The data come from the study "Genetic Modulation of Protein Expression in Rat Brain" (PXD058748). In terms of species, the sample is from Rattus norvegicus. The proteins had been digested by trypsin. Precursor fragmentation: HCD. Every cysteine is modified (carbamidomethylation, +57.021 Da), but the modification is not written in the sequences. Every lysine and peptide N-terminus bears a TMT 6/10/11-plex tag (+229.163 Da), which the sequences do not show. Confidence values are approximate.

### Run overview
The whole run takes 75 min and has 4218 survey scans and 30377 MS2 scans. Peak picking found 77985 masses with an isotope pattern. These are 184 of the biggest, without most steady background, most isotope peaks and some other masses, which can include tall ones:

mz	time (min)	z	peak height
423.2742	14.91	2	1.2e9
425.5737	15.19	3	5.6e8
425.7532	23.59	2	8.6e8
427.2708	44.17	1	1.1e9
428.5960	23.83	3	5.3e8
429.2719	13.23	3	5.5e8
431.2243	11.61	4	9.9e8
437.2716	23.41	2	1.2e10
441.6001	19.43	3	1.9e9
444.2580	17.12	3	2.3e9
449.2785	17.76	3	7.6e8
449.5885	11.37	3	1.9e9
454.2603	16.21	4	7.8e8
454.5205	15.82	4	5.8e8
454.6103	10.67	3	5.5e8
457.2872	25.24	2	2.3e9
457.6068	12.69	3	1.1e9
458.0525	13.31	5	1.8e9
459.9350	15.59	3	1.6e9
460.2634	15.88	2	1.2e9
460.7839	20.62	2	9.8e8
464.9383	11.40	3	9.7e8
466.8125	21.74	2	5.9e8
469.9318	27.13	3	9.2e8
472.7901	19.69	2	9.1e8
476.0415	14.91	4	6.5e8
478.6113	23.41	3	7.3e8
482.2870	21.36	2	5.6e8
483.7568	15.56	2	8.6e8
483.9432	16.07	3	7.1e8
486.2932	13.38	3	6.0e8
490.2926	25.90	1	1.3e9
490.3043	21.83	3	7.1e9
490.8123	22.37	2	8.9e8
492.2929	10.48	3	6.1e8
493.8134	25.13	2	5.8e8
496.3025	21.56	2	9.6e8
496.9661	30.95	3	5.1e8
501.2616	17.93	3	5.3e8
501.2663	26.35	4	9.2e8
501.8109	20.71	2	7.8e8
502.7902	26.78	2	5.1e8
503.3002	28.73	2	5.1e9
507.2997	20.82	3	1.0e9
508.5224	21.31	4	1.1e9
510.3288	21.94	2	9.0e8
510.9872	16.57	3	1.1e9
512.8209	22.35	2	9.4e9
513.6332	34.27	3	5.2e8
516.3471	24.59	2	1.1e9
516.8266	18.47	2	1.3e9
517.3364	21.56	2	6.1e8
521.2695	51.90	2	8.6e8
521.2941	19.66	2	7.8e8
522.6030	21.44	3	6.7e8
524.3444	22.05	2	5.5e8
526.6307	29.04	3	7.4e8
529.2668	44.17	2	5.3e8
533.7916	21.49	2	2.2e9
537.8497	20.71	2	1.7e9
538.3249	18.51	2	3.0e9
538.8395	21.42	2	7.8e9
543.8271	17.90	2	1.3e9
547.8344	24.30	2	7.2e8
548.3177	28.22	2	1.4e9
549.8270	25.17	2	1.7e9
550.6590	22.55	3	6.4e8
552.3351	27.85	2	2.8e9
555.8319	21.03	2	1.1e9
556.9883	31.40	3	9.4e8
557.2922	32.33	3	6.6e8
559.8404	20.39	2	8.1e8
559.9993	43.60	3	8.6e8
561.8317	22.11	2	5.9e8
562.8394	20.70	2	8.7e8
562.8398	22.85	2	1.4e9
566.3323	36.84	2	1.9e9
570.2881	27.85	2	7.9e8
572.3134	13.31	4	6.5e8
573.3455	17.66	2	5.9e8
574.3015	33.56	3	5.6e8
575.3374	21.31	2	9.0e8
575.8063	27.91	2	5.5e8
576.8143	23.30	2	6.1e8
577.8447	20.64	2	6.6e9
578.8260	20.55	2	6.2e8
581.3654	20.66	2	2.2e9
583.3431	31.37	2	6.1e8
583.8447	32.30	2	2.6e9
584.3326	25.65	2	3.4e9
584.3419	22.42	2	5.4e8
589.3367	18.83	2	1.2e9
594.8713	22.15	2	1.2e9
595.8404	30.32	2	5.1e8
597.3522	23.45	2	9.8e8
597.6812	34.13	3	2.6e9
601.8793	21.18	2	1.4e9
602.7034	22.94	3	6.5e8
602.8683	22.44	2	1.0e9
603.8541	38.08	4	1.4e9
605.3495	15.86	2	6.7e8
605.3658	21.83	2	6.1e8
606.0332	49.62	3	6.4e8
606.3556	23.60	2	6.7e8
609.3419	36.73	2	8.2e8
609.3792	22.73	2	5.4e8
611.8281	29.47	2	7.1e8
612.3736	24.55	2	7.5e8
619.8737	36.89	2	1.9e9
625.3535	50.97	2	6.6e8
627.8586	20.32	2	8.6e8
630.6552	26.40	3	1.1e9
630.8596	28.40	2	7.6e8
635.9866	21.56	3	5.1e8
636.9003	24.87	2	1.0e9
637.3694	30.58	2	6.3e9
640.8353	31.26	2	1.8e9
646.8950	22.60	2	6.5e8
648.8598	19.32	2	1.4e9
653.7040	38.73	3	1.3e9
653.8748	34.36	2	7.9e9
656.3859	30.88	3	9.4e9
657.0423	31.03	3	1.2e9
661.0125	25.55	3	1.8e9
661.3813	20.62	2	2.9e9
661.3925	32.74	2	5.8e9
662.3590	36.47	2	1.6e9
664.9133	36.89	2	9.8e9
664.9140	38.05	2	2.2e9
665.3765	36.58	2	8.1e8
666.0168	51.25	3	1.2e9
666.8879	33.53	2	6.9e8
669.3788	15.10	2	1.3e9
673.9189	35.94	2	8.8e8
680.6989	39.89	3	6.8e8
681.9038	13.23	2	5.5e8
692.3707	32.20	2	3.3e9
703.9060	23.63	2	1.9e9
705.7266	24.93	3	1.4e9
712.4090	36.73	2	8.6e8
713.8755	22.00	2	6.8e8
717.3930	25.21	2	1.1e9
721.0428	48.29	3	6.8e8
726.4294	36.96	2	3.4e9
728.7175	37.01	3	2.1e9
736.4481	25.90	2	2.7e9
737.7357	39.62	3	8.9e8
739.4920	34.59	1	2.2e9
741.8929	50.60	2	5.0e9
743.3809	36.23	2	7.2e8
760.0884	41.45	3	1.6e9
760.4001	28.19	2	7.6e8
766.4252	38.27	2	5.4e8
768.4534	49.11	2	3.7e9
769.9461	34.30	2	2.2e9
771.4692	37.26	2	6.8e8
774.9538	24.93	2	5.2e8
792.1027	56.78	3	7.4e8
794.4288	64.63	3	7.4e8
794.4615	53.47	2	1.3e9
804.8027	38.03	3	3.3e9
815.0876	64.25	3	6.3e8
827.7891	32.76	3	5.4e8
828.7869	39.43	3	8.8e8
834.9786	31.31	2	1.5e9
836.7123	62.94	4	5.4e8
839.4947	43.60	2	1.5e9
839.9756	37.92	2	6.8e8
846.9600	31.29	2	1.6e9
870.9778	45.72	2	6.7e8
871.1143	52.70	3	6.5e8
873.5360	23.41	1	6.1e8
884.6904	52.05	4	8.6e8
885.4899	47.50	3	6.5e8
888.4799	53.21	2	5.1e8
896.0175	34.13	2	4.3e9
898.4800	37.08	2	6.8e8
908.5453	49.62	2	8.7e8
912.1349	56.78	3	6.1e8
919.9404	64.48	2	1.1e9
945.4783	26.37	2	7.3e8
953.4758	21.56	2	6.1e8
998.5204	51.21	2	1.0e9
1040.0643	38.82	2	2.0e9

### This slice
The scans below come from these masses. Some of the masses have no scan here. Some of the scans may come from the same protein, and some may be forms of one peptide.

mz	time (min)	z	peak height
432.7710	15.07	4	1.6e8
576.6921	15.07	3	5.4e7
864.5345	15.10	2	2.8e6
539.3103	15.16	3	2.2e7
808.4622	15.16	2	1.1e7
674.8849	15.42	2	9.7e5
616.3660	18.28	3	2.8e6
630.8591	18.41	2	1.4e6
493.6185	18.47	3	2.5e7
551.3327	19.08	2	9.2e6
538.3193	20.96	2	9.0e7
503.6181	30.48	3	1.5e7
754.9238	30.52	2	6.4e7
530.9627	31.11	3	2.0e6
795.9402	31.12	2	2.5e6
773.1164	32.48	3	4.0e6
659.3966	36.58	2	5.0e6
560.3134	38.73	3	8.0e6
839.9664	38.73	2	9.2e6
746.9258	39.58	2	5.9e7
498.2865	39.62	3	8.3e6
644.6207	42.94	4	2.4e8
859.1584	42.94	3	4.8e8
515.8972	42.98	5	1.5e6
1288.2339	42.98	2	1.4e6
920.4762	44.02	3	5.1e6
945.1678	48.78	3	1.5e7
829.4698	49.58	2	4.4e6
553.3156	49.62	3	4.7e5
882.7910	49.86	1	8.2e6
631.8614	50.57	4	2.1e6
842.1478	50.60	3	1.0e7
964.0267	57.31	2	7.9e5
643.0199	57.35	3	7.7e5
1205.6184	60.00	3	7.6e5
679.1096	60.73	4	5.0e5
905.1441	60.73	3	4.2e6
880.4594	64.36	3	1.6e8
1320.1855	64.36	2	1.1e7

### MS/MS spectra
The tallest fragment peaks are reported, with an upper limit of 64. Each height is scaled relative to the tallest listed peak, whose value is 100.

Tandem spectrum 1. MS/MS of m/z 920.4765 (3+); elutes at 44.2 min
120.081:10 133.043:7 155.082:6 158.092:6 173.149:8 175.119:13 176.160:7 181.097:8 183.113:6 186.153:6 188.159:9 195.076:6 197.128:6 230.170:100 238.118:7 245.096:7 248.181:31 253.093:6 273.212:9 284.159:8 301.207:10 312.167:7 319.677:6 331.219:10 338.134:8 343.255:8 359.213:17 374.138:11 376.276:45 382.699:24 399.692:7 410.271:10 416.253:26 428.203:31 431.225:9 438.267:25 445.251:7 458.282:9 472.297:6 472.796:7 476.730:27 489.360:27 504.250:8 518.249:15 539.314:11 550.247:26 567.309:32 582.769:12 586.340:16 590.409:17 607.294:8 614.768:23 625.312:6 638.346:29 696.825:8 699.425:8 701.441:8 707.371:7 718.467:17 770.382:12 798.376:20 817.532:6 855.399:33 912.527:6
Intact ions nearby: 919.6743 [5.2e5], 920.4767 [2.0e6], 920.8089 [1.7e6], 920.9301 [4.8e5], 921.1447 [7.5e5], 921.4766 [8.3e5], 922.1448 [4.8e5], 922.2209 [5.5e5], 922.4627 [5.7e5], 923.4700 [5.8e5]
Peaks accounted for:
376.276,y1
489.360,y2
590.409,y3
718.467,y4
817.532,y5
301.207,b1
438.267,b2
567.309,b3
284.159,b3 2+
638.346,b4
319.677,b4 2+
798.376,b5
399.692,b5 2+
855.399,b6
428.203,b6 2+
476.730,b7 2+
550.247,b8 2+
614.768,b9 2+
701.441,y4-NH3
273.212,a1
410.271,a2
539.314,a3
770.382,a5
155.082,int. GP
245.096,int. PM(+15.99)
374.138,int. PM(+15.99)E
133.043,C(cam) immonium
230.170,intact tag
Likeliest peptide: AHEACGPM(+15.99)EIDSALNTVQTLK [99%]

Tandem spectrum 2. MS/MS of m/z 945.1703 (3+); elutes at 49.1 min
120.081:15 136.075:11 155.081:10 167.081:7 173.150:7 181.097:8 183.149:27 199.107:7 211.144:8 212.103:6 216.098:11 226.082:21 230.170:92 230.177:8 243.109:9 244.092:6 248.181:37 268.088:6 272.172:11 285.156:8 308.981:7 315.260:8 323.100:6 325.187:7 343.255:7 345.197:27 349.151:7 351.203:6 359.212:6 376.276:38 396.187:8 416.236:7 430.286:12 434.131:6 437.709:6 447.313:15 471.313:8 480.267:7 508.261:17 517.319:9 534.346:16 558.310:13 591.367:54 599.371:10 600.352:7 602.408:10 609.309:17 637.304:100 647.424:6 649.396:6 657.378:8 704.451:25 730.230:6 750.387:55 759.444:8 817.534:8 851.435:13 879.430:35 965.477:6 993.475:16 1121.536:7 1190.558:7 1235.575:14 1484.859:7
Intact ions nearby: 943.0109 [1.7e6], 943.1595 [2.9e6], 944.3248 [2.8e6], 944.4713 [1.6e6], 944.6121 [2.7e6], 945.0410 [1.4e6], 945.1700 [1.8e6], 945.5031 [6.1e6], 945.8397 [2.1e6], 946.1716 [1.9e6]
Peaks accounted for:
376.276,y1
447.313,y2
534.346,y3
591.367,y4
704.451,y5
817.534,y6
345.197,b1
508.261,b2
637.304,b3
750.387,b4
879.430,b5
993.475,b6
1121.536,b7
1235.575,b8
430.286,y2-NH3
517.319,y3-NH3
1484.859,y13-NH3
480.267,a2
609.309,a3
851.435,a5
965.477,a6
181.097,int. PT-H2O
183.149,int. PL-CO
199.107,int. PT
211.144,int. PL
212.103,int. NP
216.098,int. TN
226.082,int. EN-H2O
243.109,int. NQ
244.092,int. EN
325.187,int. NPL
136.075,Y immonium
230.170,intact tag
Likeliest peptide: DYEIENQNPLASPTNTLLGSAK [99%]

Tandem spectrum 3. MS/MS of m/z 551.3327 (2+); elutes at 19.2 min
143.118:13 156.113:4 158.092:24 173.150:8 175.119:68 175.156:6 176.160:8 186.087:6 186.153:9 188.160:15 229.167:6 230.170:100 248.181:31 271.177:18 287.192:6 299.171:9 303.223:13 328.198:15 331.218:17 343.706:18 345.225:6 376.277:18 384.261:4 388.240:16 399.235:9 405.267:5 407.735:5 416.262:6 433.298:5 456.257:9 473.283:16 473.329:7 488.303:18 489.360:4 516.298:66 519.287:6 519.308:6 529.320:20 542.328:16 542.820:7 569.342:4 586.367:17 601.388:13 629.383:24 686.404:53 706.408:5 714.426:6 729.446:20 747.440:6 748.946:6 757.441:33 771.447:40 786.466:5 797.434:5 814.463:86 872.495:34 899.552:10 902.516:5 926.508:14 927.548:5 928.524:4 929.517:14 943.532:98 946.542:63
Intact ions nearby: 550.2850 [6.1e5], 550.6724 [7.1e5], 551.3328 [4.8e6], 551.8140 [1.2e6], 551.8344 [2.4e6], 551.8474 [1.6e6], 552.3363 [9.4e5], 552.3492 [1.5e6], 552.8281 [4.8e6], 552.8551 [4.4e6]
Peaks accounted for:
175.119,y1
345.225,y3
416.262,y4
586.367,y6
714.426,y7
388.240,b2
516.298,b3
686.404,b5
757.441,b6
814.463,b7
927.548,b8
158.092,y1-NH3
271.177,y2-NH3
328.198,y3-NH3
399.235,y4-NH3
569.342,y6-NH3
797.434,b7-NH3
488.303,a3
729.446,a6
786.466,a7
899.552,a8
542.328,parent-H2O 2+
542.820,parent-NH3 2+
299.171,int. QGL
230.170,intact tag
Likeliest peptide: SAQGLAGLR [70%] or SAQLGAGLR [30%]

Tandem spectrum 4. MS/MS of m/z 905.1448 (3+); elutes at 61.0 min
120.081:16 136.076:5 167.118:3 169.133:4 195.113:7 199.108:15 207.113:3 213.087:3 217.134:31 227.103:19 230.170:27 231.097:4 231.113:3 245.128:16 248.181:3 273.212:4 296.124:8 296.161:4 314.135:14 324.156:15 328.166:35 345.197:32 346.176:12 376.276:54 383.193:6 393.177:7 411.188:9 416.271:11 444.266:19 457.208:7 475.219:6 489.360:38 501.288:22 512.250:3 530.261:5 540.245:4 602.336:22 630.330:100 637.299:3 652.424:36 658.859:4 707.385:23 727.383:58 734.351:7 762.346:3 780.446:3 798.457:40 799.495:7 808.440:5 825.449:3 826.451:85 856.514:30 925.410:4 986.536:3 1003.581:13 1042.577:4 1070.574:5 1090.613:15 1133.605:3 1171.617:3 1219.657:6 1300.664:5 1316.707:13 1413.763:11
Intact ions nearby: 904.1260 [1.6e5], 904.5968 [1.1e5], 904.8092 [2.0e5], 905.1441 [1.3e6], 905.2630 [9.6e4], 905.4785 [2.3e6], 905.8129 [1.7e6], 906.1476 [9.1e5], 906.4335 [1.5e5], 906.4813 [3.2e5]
Peaks accounted for:
376.276,y1
489.360,y2
652.424,y3
799.495,y4
856.514,y5
1003.581,y6
1090.613,y7
1219.657,y8
1316.707,y9
658.859,y9 2+
1413.763,y10
707.385,y10 2+
345.197,b1
444.266,b2
501.288,b3
630.330,b4
727.383,b5
826.451,b6
1070.574,b8
1171.617,b9
1300.664,b10
808.440,b6-H2O
416.271,a2
602.336,a4
798.457,a6
1042.577,a8
167.118,int. PP-CO
195.113,int. PP
199.108,int. EP-CO
213.087,int. TE-H2O
217.134,int. PF-CO
227.103,int. EP
231.097,int. TE
245.128,int. PF
296.124,int. PES-H2O
314.135,int. PES
324.156,int. EPP
328.166,int. PFT-H2O
346.176,int. PFT
383.193,int. VGEP
411.188,int. PPES
475.219,int. PFTE
120.081,F immonium
136.076,Y immonium
230.170,intact tag
Likeliest peptide: DVGEPVPFTEPPESFGFYIK [99%]

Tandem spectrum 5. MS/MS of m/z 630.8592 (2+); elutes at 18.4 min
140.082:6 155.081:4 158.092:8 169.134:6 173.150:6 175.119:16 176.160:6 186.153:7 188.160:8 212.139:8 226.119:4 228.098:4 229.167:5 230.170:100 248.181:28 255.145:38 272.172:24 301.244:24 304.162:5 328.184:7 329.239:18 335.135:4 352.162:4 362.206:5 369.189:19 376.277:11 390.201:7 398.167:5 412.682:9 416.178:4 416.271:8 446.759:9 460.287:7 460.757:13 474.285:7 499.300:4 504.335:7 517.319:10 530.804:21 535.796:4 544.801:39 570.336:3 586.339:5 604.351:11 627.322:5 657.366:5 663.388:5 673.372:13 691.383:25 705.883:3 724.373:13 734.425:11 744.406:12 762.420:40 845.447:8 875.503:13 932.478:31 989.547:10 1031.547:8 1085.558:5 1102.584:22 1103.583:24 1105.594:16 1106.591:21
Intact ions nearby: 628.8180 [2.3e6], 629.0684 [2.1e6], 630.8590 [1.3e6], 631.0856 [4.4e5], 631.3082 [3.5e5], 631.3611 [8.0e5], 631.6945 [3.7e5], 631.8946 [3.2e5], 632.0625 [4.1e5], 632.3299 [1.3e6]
Peaks accounted for:
175.119,y1
272.172,y2
499.300,y4
570.336,y5
657.366,y6
744.406,y7
845.447,y8
932.478,y9
329.239,b1
416.271,b2
517.319,b3
604.351,b4
691.383,b5
762.420,b6
875.503,b7
989.547,b8
158.092,y1-NH3
255.145,y2-NH3
369.189,y3-NH3
586.339,b4-H2O
673.372,b5-H2O
301.244,a1
663.388,a5
734.425,a6
230.170,intact tag
Likeliest peptide: VSTSSALNPR [99%]

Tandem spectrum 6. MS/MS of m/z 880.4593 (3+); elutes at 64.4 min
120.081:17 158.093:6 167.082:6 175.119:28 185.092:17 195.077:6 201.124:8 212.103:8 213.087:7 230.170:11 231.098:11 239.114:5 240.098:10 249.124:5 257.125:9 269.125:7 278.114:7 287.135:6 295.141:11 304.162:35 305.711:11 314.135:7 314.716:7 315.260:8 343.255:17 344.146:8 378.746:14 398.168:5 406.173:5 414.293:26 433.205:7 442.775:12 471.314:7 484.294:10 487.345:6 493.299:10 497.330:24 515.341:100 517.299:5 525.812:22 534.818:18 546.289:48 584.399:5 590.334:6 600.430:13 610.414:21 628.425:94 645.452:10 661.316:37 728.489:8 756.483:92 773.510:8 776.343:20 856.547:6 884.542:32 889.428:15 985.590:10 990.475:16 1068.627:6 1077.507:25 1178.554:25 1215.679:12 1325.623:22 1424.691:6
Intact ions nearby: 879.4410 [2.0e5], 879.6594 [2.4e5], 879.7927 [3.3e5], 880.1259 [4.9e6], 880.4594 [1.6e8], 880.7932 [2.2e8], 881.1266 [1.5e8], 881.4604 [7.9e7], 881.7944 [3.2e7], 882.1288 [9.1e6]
Peaks accounted for:
175.119,y1
304.162,y2
433.205,y3
546.289,y4
661.316,y5
776.343,y6
889.428,y7
990.475,y8
1077.507,y9
1178.554,y10
1325.623,y11
1424.691,y12
343.255,b1
414.293,b2
515.341,b3
628.425,b4
756.483,b5
884.542,b6
985.590,b7
1215.679,b9
158.093,y1-NH3
287.135,y2-NH3
497.330,b3-H2O
610.414,b4-H2O
1068.627,b8-H2O
315.260,a1
487.345,a3
600.430,a4
728.489,a5
856.547,a6
213.087,int. TE-H2O
231.098,int. TE
249.124,int. FT
257.125,int. QQ
344.146,int. LDD
120.081,F immonium
230.170,intact tag
Likeliest peptide: IATIQQTTEVFTSTLDDLEER [99%]

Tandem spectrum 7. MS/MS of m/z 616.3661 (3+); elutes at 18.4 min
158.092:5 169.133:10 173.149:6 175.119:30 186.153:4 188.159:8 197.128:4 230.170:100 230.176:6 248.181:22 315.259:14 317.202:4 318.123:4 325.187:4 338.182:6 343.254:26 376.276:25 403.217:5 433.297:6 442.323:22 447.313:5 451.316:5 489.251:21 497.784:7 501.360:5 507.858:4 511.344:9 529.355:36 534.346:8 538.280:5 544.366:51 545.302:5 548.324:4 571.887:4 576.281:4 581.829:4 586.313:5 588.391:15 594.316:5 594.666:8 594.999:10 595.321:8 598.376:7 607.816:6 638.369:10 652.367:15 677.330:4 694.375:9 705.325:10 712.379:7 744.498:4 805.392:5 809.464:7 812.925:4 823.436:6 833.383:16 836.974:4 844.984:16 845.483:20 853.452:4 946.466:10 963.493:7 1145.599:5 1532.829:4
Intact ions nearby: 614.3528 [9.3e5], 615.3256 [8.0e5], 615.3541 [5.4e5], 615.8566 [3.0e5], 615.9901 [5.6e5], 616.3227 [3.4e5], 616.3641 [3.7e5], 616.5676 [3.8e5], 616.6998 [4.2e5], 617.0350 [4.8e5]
Peaks accounted for:
376.276,y1
447.313,y2
544.366,y3
451.316,y4 2+
507.858,y5 2+
571.887,y6 2+
489.251,b3
576.281,b4
705.325,b5
833.383,b6
946.466,b7
652.367,b8 2+
677.330,a5
805.392,a6
230.170,intact tag
Likeliest peptide: GSDSEQLKPAK [98%]

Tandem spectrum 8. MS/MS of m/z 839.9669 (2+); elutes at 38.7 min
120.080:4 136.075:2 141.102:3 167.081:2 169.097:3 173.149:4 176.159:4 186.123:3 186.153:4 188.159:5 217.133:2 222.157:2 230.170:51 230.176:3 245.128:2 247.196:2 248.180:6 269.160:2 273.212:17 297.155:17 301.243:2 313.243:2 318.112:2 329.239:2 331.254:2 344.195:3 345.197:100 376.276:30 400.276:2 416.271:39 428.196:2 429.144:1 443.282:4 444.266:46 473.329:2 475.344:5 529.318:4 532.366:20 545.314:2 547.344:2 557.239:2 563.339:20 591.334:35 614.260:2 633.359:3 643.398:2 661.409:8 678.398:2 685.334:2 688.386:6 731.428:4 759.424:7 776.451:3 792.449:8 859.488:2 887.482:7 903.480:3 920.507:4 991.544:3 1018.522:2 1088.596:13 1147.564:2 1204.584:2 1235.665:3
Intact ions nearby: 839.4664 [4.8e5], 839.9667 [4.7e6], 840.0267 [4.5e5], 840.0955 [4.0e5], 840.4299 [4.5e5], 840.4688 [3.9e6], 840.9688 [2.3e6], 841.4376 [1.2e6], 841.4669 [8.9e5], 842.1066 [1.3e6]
Peaks accounted for:
376.276,y1
475.344,y2
532.366,y3
661.409,y4
792.449,y5
920.507,y6
991.544,y7
1088.596,y8
1235.665,y9
345.197,b1
444.266,b2
591.334,b3
688.386,b4
759.424,b5
887.482,b6
1018.522,b7
1147.564,b8
1204.584,b9
643.398,y4-H2O
903.480,y6-NH3
416.271,a2
563.339,a3
731.428,a5
859.488,a6
141.102,int. PA-CO
169.097,int. PA
217.133,int. FP-CO
245.128,int. FP
297.155,int. PAQ
318.112,int. MEG
344.195,int. VFP
428.196,int. PAQM
557.239,int. PAQME
614.260,int. PAQMEG
120.080,F immonium
230.170,intact tag
Likeliest peptide: DVFPAQMEGVK [99%]

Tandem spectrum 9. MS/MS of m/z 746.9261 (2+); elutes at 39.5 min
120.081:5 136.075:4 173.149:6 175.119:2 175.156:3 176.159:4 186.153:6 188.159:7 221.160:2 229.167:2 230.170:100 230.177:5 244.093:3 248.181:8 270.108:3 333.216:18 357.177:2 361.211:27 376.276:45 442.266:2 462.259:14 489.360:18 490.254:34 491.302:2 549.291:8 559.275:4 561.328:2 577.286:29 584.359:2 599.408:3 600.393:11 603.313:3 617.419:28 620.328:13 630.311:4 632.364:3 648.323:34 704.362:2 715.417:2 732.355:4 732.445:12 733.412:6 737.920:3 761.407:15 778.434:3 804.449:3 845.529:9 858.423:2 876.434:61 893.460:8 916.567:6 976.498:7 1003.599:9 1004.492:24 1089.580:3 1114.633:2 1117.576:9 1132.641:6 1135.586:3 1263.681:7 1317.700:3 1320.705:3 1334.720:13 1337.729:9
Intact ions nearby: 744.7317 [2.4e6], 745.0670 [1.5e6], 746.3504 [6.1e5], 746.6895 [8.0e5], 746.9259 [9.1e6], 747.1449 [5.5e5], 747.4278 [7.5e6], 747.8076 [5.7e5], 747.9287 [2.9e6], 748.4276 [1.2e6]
Peaks accounted for:
376.276,y1
489.360,y2
617.419,y3
732.445,y4
845.529,y5
916.567,y6
1003.599,y7
1132.641,y8
361.211,b1
490.254,b2
577.286,b3
648.323,b4
761.407,b5
876.434,b6
1004.492,b7
1117.576,b8
599.408,y3-H2O
600.393,y3-NH3
715.417,y4-NH3
1114.633,y8-H2O
559.275,b3-H2O
630.311,b4-H2O
858.423,b6-H2O
333.216,a1
462.259,a2
549.291,a3
620.328,a4
733.412,a5
976.498,a7
1089.580,a8
737.920,parent-H2O 2+
244.093,int. DQ
357.177,int. LDQ
230.170,intact tag
Likeliest peptide: MESALDQLK [99%]

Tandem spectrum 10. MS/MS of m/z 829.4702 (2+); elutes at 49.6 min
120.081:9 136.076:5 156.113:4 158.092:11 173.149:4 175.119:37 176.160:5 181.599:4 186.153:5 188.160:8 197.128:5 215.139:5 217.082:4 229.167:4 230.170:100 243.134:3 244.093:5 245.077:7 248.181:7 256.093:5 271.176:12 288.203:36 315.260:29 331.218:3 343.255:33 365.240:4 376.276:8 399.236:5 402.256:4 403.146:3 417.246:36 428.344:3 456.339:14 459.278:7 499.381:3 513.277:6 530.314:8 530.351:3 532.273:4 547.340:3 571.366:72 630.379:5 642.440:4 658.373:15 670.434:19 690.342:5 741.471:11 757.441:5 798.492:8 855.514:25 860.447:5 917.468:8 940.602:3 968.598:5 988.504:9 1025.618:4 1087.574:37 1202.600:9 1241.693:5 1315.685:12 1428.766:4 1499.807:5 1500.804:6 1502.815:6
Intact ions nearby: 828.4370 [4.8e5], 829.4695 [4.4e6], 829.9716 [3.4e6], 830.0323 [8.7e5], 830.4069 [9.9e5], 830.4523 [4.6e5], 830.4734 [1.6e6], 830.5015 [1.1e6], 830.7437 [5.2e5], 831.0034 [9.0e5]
Peaks accounted for:
175.119,y1
288.203,y2
417.246,y3
532.273,y4
690.342,y6
860.447,y8
917.468,y9
988.504,y10
1087.574,y11
1202.600,y12
1315.685,y13
343.255,b1
456.339,b2
571.366,b3
670.434,b4
741.471,b5
798.492,b6
855.514,b7
968.598,b8
1025.618,b9
1241.693,b11
158.092,y1-NH3
271.176,y2-NH3
399.236,y3-H2O
315.260,a1
428.344,a2
642.440,a4
940.602,a8
215.139,int. EL-CO
217.082,int. TD
243.134,int. EL
245.077,int. DE
403.146,int. GTDE
230.170,intact tag
Likeliest peptide: LLDVAGGLGTDELR [99%]

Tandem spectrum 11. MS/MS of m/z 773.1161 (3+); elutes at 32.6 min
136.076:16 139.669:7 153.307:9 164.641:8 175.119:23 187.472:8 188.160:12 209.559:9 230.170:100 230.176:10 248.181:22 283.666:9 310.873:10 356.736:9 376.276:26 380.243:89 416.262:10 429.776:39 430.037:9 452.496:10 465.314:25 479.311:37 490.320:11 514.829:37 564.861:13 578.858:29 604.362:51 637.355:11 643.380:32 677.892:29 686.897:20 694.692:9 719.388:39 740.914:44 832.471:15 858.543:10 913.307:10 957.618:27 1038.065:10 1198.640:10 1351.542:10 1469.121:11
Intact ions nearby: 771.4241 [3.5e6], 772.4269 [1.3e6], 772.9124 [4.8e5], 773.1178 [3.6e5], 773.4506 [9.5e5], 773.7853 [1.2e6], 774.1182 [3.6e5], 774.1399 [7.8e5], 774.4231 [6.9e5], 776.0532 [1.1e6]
Peaks accounted for:
376.276,y1
490.320,y2
604.362,y4
719.388,y5
832.471,y6
380.243,b3 2+
858.543,b4
429.776,b4 2+
957.618,b5
479.311,b5 2+
514.829,b6 2+
578.858,b7 2+
643.380,b8 2+
686.897,b9 2+
677.892,b9-H2O 2+
230.170,intact tag
Likeliest peptide: GKDVVAQESLLDGGNK [99%]

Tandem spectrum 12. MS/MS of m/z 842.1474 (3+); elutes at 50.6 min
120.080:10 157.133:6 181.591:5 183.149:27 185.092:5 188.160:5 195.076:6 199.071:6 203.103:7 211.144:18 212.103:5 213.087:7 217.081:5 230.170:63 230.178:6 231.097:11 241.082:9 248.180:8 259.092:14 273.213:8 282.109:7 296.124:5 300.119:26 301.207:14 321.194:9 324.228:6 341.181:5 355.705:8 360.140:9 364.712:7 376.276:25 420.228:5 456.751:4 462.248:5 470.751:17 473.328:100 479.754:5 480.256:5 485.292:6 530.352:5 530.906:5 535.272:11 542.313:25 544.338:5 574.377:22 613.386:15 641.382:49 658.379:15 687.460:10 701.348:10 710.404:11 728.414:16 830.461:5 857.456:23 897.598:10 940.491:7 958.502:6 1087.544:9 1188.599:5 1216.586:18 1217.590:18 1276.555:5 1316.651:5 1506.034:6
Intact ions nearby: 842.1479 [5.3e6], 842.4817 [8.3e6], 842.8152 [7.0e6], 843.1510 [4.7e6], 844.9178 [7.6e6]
Peaks accounted for:
376.276,y1
473.328,y2
574.377,y3
687.460,y4
897.598,y6
301.207,b1
485.292,b3
542.313,b4
641.382,b5
728.414,b6
857.456,b7
958.502,b8
1087.544,b9
1216.586,b10
710.404,b6-H2O
940.491,b8-H2O
273.213,a1
613.386,a5
1188.599,a10
183.149,int. PL-CO
185.092,int. PS
199.071,int. SE-H2O
203.103,int. ET-CO
211.144,int. PL
213.087,int. ET-H2O
217.081,int. SE
231.097,int. ET
241.082,int. EE-H2O
259.092,int. EE
324.228,int. PLL
341.181,int. PSGV
360.140,int. ETE
230.170,intact tag
1217.590,b10 13C
Likeliest peptide: APSGVSETEEVALQPLLTPK [99%]

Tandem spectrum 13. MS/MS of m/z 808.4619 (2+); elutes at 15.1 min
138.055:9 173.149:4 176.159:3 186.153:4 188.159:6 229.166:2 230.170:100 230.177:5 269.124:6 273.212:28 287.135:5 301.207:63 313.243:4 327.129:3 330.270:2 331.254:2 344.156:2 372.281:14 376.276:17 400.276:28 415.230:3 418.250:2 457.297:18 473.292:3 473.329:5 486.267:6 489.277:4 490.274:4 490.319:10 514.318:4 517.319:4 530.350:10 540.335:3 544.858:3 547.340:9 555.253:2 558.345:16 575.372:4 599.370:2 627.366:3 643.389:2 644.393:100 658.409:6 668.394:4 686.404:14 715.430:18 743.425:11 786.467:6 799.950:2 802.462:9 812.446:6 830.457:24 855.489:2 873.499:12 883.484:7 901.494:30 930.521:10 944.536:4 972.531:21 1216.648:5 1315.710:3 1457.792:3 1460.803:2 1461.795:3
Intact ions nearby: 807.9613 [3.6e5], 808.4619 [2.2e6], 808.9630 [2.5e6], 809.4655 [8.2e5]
Peaks accounted for:
376.276,y1
490.319,y2
547.340,y3
644.393,y4
715.430,y5
786.467,y6
873.499,y7
930.521,y8
1216.648,y11
1315.710,y12
301.207,b1
400.276,b2
457.297,b3
558.345,b4
686.404,b5
743.425,b6
830.457,b7
901.494,b8
972.531,b9
473.292,y2-NH3
627.366,y4-NH3
855.489,y7-H2O
540.335,b4-H2O
668.394,b5-H2O
812.446,b7-H2O
883.484,b8-H2O
273.212,a1
372.281,a2
530.350,a4
658.409,a5
802.462,a7
944.536,a9
799.950,parent-NH3 2+
269.124,int. PGN
287.135,int. GTQ
344.156,int. GTQG
230.170,intact tag
Likeliest peptide: AVGTQGSAAPGNK [99%]

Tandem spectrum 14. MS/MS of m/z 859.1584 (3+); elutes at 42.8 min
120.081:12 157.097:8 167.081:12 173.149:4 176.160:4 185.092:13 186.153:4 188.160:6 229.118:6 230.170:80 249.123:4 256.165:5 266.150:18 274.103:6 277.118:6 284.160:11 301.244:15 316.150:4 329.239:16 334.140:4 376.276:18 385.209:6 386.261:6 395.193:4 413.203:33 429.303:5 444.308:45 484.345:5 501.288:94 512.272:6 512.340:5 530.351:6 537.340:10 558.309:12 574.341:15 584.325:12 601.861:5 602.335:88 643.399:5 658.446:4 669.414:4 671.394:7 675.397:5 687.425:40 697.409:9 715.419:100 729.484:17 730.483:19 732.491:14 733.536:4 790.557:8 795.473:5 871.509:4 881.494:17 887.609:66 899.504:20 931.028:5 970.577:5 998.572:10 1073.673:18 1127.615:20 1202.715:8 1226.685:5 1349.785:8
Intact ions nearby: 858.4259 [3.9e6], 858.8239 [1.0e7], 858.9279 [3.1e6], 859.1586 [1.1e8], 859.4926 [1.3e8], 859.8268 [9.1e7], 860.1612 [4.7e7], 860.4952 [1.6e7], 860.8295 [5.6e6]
Peaks accounted for:
376.276,y1
733.536,y2
790.557,y3
887.609,y4
444.308,y4 2+
1073.673,y6
537.340,y6 2+
1202.715,y7
601.861,y7 2+
1349.785,y8
675.397,y8 2+
931.028,y13 2+
329.239,b1
386.261,b2
501.288,b3
602.335,b4
715.419,b5
899.504,b7
998.572,b8
1127.615,b9
1226.685,b10
584.325,b4-H2O
697.409,b5-H2O
881.494,b7-H2O
301.244,a1
574.341,a4
687.425,a5
871.509,a7
970.577,a8
157.097,int. PS-CO
167.081,int. PS-H2O
185.092,int. PS
229.118,int. VE
249.123,int. FE-CO
266.150,int. PSV-H2O
274.103,int. GDT
277.118,int. FE
284.160,int. PSV
316.150,int. SVE
334.140,int. FEG
413.203,int. PSVE
512.272,int. PSVEV
512.340,int. PGK
120.081,F immonium
230.170,intact tag
Likeliest peptide: VGDTIPSVEVFEGEPGKK [99%]

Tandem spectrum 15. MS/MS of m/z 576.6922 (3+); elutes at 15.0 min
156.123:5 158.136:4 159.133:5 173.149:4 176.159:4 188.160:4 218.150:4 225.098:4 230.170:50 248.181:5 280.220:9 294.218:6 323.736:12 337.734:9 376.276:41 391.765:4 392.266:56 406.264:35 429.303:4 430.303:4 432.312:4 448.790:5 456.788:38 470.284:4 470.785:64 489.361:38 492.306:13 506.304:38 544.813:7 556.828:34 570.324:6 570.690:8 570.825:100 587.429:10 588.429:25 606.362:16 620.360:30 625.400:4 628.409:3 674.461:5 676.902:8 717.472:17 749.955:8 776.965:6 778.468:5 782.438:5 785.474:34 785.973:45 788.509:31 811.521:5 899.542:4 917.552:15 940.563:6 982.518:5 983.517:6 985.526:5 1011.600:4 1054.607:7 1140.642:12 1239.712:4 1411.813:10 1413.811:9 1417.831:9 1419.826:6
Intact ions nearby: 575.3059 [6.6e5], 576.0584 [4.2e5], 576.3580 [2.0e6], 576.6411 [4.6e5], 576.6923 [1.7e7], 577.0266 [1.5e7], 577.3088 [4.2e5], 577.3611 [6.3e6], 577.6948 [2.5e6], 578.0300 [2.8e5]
Peaks accounted for:
376.276,y1
489.361,y2
588.429,y3
717.472,y4
788.509,y5
917.552,y6
1054.607,y7
587.429,b1
294.218,b1 2+
674.461,b2
337.734,b2 2+
811.521,b3
406.264,b3 2+
940.563,b4
470.785,b4 2+
1011.600,b5
506.304,b5 2+
1140.642,b6
570.825,b6 2+
1239.712,b7
620.360,b7 2+
676.902,b8 2+
899.542,y6-H2O
570.690,parent-H2O 3+
225.098,int. SH
230.170,intact tag
Likeliest peptide: KSHEAEVLK [99%]

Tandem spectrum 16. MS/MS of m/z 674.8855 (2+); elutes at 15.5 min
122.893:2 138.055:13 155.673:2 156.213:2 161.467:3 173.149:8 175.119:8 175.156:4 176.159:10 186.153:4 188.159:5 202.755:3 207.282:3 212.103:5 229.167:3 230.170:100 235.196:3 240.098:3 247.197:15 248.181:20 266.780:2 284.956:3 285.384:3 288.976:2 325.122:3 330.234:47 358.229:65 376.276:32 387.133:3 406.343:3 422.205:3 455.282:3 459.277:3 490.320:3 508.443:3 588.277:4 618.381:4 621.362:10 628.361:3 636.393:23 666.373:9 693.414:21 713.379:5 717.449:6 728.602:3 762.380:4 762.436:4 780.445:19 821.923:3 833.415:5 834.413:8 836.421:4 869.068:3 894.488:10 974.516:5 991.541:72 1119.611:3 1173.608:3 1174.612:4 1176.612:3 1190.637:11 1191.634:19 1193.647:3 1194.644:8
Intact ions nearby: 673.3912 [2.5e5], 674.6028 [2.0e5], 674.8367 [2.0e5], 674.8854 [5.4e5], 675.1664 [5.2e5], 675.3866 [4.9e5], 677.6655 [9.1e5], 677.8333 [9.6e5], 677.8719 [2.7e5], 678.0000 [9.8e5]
Peaks accounted for:
376.276,y1
636.393,y3
693.414,y4
780.445,y5
894.488,y6
991.541,y7
358.229,b1
455.282,b2
713.379,b5
618.381,y3-H2O
762.436,y5-H2O
974.516,y7-NH3
330.234,a1
666.373,parent-NH3 2+
212.103,int. PN
230.170,intact tag
Likeliest peptide: QPNSGPYK [99%]

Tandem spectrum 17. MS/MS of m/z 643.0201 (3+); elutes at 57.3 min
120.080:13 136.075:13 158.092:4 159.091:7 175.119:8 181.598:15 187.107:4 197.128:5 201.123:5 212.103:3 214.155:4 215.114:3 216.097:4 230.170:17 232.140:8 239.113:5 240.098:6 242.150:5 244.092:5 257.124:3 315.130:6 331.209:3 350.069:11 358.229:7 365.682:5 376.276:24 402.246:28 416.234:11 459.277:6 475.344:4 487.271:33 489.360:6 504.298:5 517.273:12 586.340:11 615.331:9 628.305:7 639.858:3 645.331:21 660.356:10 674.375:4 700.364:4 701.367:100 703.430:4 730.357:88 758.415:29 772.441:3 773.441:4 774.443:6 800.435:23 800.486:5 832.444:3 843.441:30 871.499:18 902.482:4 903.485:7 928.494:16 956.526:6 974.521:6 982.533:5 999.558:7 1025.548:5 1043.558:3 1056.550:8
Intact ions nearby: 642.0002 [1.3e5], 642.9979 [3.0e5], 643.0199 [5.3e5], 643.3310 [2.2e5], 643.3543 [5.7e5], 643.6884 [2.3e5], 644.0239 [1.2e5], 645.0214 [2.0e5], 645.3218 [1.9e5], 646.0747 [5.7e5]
Peaks accounted for:
175.119,y1
232.140,y2
331.209,y3
402.246,y4
517.273,y5
645.331,y6
758.415,y7
871.499,y8
999.558,y9
358.229,b1
487.271,b2
586.340,b3
701.367,b4
800.435,b5
928.494,b6
1056.550,b7
158.092,y1-NH3
215.114,y2-NH3
628.305,y6-NH3
982.533,y9-NH3
459.277,a2
772.441,a5
214.155,int. QL-CO
216.097,int. QD-CO
242.150,int. QL
244.092,int. QD
257.124,int. QQ
315.130,int. QDA
230.170,intact tag
Likeliest peptide: QEVDVQQLIQDAVGR [99%]

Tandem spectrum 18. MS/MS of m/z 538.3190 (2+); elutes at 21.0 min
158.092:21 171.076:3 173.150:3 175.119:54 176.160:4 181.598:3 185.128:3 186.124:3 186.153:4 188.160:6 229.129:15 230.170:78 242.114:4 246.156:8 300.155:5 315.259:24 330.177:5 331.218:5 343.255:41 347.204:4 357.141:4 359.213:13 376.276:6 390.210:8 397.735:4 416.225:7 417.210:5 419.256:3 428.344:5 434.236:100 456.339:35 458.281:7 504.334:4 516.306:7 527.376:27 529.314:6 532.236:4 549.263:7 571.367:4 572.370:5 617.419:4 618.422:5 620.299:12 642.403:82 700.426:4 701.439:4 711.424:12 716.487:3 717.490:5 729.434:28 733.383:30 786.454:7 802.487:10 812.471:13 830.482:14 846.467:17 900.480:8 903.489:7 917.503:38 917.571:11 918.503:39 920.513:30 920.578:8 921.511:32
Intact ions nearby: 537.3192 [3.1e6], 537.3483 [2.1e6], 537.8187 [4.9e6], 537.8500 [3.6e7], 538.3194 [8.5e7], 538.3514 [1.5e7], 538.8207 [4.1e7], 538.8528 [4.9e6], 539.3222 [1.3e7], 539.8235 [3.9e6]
Peaks accounted for:
175.119,y1
246.156,y2
347.204,y3
434.236,y4
549.263,y5
620.299,y6
733.383,y7
343.255,b1
456.339,b2
527.376,b3
642.403,b4
729.434,b5
830.482,b6
158.092,y1-NH3
229.129,y2-NH3
330.177,y3-NH3
416.225,y4-H2O
417.210,y4-NH3
532.236,y5-NH3
711.424,b5-H2O
812.471,b6-H2O
315.259,a1
428.344,a2
701.439,a5
802.487,a6
529.314,parent-H2O 2+
185.128,int. LA
300.155,int. LAD
230.170,intact tag
Likeliest peptide: LLADSTAR [99%]

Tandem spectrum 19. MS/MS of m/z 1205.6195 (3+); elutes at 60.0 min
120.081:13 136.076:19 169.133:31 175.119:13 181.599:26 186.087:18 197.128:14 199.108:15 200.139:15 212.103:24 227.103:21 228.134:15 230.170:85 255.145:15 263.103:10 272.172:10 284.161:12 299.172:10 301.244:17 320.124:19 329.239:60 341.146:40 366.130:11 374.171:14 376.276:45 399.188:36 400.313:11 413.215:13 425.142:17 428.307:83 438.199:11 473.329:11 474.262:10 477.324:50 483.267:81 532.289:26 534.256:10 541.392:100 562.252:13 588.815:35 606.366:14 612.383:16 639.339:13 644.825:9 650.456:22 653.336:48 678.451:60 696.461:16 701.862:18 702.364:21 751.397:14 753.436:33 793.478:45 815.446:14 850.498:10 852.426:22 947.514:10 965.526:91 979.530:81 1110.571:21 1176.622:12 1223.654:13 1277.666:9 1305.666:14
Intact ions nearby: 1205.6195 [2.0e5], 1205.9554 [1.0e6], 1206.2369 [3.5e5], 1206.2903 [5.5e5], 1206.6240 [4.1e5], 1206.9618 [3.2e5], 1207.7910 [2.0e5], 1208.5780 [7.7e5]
Peaks accounted for:
376.276,y1
477.324,y2
606.366,y3
753.436,y4
979.530,y6
1110.571,y7
1223.654,y8
329.239,b1
428.307,b2
541.392,b3
678.451,b4
793.478,b5
850.498,b6
965.526,b7
483.267,b7 2+
1176.622,b9
588.815,b9 2+
1305.666,b10
653.336,b10 2+
701.862,b11 2+
751.397,b12 2+
852.426,b14 2+
947.514,b7-H2O
474.262,b7-H2O 2+
644.825,b10-NH3 2+
301.244,a1
400.313,a2
650.456,a4
1277.666,a10
169.133,int. PV-CO
186.087,int. NA
197.128,int. PV
199.108,int. EP-CO
200.139,int. IN-CO
212.103,int. PN
227.103,int. EP
228.134,int. IN
284.161,int. PVS
299.172,int. INA
341.146,int. PNE
366.130,int. SDY
374.171,int. PEF
399.188,int. PVSD
413.215,int. INAN
425.142,int. HDGD
438.199,int. PNEP
562.252,int. PVSDY
120.081,F immonium
136.076,Y immonium
230.170,intact tag
702.364,b11 2+ 13C
Likeliest peptide: VVLHDGDPNEPVSDYINANIIMPEFETK [99%]

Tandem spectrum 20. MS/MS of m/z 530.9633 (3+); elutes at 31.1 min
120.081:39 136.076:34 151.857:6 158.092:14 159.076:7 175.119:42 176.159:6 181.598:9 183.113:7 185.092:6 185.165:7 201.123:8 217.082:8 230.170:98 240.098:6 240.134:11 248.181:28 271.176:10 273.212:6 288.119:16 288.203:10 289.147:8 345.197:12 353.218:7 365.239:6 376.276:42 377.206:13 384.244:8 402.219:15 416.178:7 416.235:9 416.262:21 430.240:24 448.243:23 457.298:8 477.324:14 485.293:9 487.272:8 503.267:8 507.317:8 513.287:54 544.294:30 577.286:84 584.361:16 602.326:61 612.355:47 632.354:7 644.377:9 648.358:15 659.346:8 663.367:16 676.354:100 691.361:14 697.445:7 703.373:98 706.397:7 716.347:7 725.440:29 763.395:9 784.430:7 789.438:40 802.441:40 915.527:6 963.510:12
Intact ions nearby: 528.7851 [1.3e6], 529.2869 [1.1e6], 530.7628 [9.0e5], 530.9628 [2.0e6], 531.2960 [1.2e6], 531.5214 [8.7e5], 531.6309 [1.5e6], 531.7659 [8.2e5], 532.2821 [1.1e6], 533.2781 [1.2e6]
Peaks accounted for:
175.119,y1
288.203,y2
416.262,y3
602.326,y5
703.373,y6
802.441,y7
915.527,y8
377.206,b1
448.243,b2
577.286,b3
676.354,b4
789.438,b5
158.092,y1-NH3
271.176,y2-NH3
784.430,y7-H2O
384.244,b2-CH4SO
513.287,b3-CH4SO
612.355,b4-CH4SO
725.440,b5-CH4SO
648.358,a4
159.076,int. TG
183.113,int. VT-H2O
201.123,int. VT
288.119,int. TGE
416.178,int. TGEQ
230.170,intact tag
Likeliest peptide: M(+15.99)AEVLVTGEQLR [99%]

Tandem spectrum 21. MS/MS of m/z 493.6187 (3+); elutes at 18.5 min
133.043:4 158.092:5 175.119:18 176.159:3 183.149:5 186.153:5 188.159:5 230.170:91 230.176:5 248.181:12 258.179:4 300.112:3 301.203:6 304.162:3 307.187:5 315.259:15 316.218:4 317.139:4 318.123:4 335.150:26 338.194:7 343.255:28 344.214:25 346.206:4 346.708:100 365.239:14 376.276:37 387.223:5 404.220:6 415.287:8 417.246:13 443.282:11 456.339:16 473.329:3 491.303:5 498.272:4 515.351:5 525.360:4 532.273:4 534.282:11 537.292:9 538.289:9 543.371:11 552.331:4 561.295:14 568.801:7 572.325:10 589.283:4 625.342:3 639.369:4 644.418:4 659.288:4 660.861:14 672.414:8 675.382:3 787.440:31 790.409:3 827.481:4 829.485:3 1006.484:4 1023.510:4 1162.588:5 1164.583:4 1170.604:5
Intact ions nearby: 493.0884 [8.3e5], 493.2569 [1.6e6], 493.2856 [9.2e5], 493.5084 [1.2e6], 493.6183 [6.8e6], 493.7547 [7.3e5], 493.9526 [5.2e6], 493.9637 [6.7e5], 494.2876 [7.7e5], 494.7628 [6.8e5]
Peaks accounted for:
376.276,y1
346.708,y3 2+
404.220,y4 2+
1023.510,y6
568.801,y7 2+
343.255,b1
456.339,b2
543.371,b3
672.414,b4
787.440,b5
515.351,y2-NH3
258.179,y2-NH3 2+
675.382,y3-NH3
338.194,y3-NH3 2+
790.409,y4-NH3
1006.484,y6-NH3
525.360,b3-H2O
315.259,a1
644.418,a4
317.139,int. CR
133.043,C(cam) immonium
230.170,intact tag
Likeliest peptide: IISEDCRK [99%]

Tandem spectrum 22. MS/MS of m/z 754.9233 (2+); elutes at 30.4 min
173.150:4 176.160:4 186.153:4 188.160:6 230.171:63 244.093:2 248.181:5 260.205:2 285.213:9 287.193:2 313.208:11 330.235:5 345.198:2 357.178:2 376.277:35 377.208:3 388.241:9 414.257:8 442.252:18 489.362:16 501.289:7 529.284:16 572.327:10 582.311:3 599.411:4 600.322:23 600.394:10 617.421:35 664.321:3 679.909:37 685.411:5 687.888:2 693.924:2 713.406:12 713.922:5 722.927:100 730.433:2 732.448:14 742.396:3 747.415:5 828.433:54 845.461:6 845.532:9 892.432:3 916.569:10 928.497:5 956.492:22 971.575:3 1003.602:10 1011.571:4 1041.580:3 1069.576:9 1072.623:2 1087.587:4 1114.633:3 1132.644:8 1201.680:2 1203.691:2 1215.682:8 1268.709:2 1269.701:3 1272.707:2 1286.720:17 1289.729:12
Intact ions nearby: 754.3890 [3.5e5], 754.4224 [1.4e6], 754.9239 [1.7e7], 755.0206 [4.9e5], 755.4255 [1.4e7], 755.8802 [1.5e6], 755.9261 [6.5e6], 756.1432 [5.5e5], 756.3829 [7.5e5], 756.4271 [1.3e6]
Against scan 9, this peptide measures about 15.99 Da heavier. Shared peaks include scan 9's y1, y2, y3, y4, y5, y6, y7 and y8. Moved by the same mass: scan 9's b1 to 377.208, b4 to 664.321, b6 to 892.432.
Peaks accounted for:
376.277,y1
489.362,y2
617.421,y3
732.448,y4
845.532,y5
916.569,y6
1003.602,y7
1132.644,y8
377.208,b1
664.321,b4
892.432,b6
599.411,y3-H2O
600.394,y3-NH3
1114.633,y8-H2O
442.252,b2-CH4SO
529.284,b3-CH4SO
600.322,b4-CH4SO
713.406,b5-CH4SO
828.433,b6-CH4SO
956.492,b7-CH4SO
1069.576,b8-CH4SO
722.927,parent-CH4SO 2+
357.178,int. LDQ
230.171,intact tag
Likeliest peptide: M(+15.99)ESALDQLK [99%]

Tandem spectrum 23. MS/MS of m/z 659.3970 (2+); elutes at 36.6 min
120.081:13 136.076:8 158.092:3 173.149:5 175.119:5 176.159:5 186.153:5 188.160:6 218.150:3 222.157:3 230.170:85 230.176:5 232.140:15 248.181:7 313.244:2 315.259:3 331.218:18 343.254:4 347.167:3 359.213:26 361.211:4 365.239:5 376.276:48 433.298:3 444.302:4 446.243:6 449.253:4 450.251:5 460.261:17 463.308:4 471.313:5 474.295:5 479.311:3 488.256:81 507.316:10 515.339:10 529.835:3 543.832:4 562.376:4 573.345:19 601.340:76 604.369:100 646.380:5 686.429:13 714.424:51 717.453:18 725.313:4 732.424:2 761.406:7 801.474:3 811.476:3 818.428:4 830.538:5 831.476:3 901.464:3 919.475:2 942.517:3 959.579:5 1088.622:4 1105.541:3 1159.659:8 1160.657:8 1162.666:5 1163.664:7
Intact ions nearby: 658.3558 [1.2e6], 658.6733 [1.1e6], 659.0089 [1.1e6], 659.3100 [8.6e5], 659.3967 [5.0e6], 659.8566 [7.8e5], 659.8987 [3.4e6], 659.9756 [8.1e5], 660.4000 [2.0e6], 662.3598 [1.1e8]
Peaks accounted for:
376.276,y1
507.316,y2
604.369,y3
717.453,y4
830.538,y5
959.579,y6
359.213,b1
488.256,b2
601.340,b3
714.424,b4
811.476,b5
942.517,b6
331.218,a1
460.261,a2
573.345,a3
686.429,a4
230.170,intact tag
Likeliest peptide: EELLPMK [99%]

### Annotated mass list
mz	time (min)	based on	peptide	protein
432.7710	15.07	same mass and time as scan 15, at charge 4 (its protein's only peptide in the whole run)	KSHEAEVLK	Stmn1 (rests on one peptide)
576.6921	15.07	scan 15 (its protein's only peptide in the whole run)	KSHEAEVLK	Stmn1 (rests on one peptide)
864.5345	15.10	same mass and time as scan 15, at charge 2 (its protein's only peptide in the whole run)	KSHEAEVLK	Stmn1 (rests on one peptide)
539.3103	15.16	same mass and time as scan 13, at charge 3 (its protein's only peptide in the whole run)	AVGTQGSAAPGNK	Tmem41b (rests on one peptide)
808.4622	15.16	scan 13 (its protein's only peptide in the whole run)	AVGTQGSAAPGNK	Tmem41b (rests on one peptide)
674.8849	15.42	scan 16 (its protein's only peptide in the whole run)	QPNSGPYK	Rps6kb1 (rests on one peptide)
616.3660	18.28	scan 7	GSDSEQLKPAK	Etfdh
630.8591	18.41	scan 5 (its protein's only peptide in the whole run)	VSTSSALNPR	Mlip (rests on one peptide)
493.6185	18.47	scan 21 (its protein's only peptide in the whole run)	IISEDCRK	Nt5c3b (rests on one peptide)
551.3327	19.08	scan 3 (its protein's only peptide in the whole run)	SAQGLAGLR (uncertain)	Usp2, if the peptide is right (rests on one peptide)
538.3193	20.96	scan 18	LLADSTAR	Tln2
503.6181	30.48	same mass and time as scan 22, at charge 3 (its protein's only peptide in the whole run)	M(+15.99)ESALDQLK	Taldo1 (rests on one peptide)
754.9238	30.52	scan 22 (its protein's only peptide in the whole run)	M(+15.99)ESALDQLK	Taldo1 (rests on one peptide)
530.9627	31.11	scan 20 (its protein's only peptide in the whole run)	M(+15.99)AEVLVTGEQLR	Deptor (rests on one peptide)
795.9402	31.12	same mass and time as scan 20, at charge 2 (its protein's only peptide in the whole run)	M(+15.99)AEVLVTGEQLR	Deptor (rests on one peptide)
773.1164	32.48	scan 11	GKDVVAQESLLDGGNK	Agrn
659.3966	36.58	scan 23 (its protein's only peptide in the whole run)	EELLPMK	Complement C2 (Q7TP05) (rests on one peptide)
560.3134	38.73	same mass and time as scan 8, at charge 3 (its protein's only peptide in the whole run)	DVFPAQMEGVK	Tomm40l (rests on one peptide)
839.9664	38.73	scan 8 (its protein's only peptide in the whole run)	DVFPAQMEGVK	Tomm40l (rests on one peptide)
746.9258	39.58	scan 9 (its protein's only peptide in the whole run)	MESALDQLK	Taldo1 (rests on one peptide)
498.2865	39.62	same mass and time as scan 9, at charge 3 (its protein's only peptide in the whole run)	MESALDQLK	Taldo1 (rests on one peptide)
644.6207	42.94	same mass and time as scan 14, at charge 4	VGDTIPSVEVFEGEPGKK	Prdx5
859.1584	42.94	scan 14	VGDTIPSVEVFEGEPGKK	Prdx5
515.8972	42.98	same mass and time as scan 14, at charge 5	VGDTIPSVEVFEGEPGKK	Prdx5
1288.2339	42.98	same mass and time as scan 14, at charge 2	VGDTIPSVEVFEGEPGKK	Prdx5
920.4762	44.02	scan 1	AHEACGPM(+15.99)EIDSALNTVQTLK	Tln2
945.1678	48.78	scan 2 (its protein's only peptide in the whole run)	DYEIENQNPLASPTNTLLGSAK	Nufip2 (rests on one peptide)
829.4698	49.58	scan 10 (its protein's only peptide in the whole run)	LLDVAGGLGTDELR	Las1l (rests on one peptide)
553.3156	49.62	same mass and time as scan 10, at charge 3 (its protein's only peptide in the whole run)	LLDVAGGLGTDELR	Las1l (rests on one peptide)
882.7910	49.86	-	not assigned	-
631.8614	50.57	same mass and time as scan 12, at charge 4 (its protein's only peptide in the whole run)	APSGVSETEEVALQPLLTPK	Zdhhc5 (rests on one peptide)
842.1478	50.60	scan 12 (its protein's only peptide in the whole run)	APSGVSETEEVALQPLLTPK	Zdhhc5 (rests on one peptide)
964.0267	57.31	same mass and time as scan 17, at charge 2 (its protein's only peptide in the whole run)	QEVDVQQLIQDAVGR	Gsdme (rests on one peptide)
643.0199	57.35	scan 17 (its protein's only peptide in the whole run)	QEVDVQQLIQDAVGR	Gsdme (rests on one peptide)
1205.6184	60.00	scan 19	VVLHDGDPNEPVSDYINANIIMPEFETK	Ptpn11
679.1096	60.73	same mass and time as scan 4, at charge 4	DVGEPVPFTEPPESFGFYIK	Lrpprc
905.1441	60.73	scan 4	DVGEPVPFTEPPESFGFYIK	Lrpprc
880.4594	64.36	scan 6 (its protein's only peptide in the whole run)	IATIQQTTEVFTSTLDDLEER	Gabbr1 (rests on one peptide)
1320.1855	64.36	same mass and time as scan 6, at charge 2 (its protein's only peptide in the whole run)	IATIQQTTEVFTSTLDDLEER	Gabbr1 (rests on one peptide)

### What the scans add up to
- Scans 1 and 18: 2 peptides of Talin 2 (Tln2, D3ZA84). These scans cover residues 867-874 and 1045-1065 of its 2559 residues.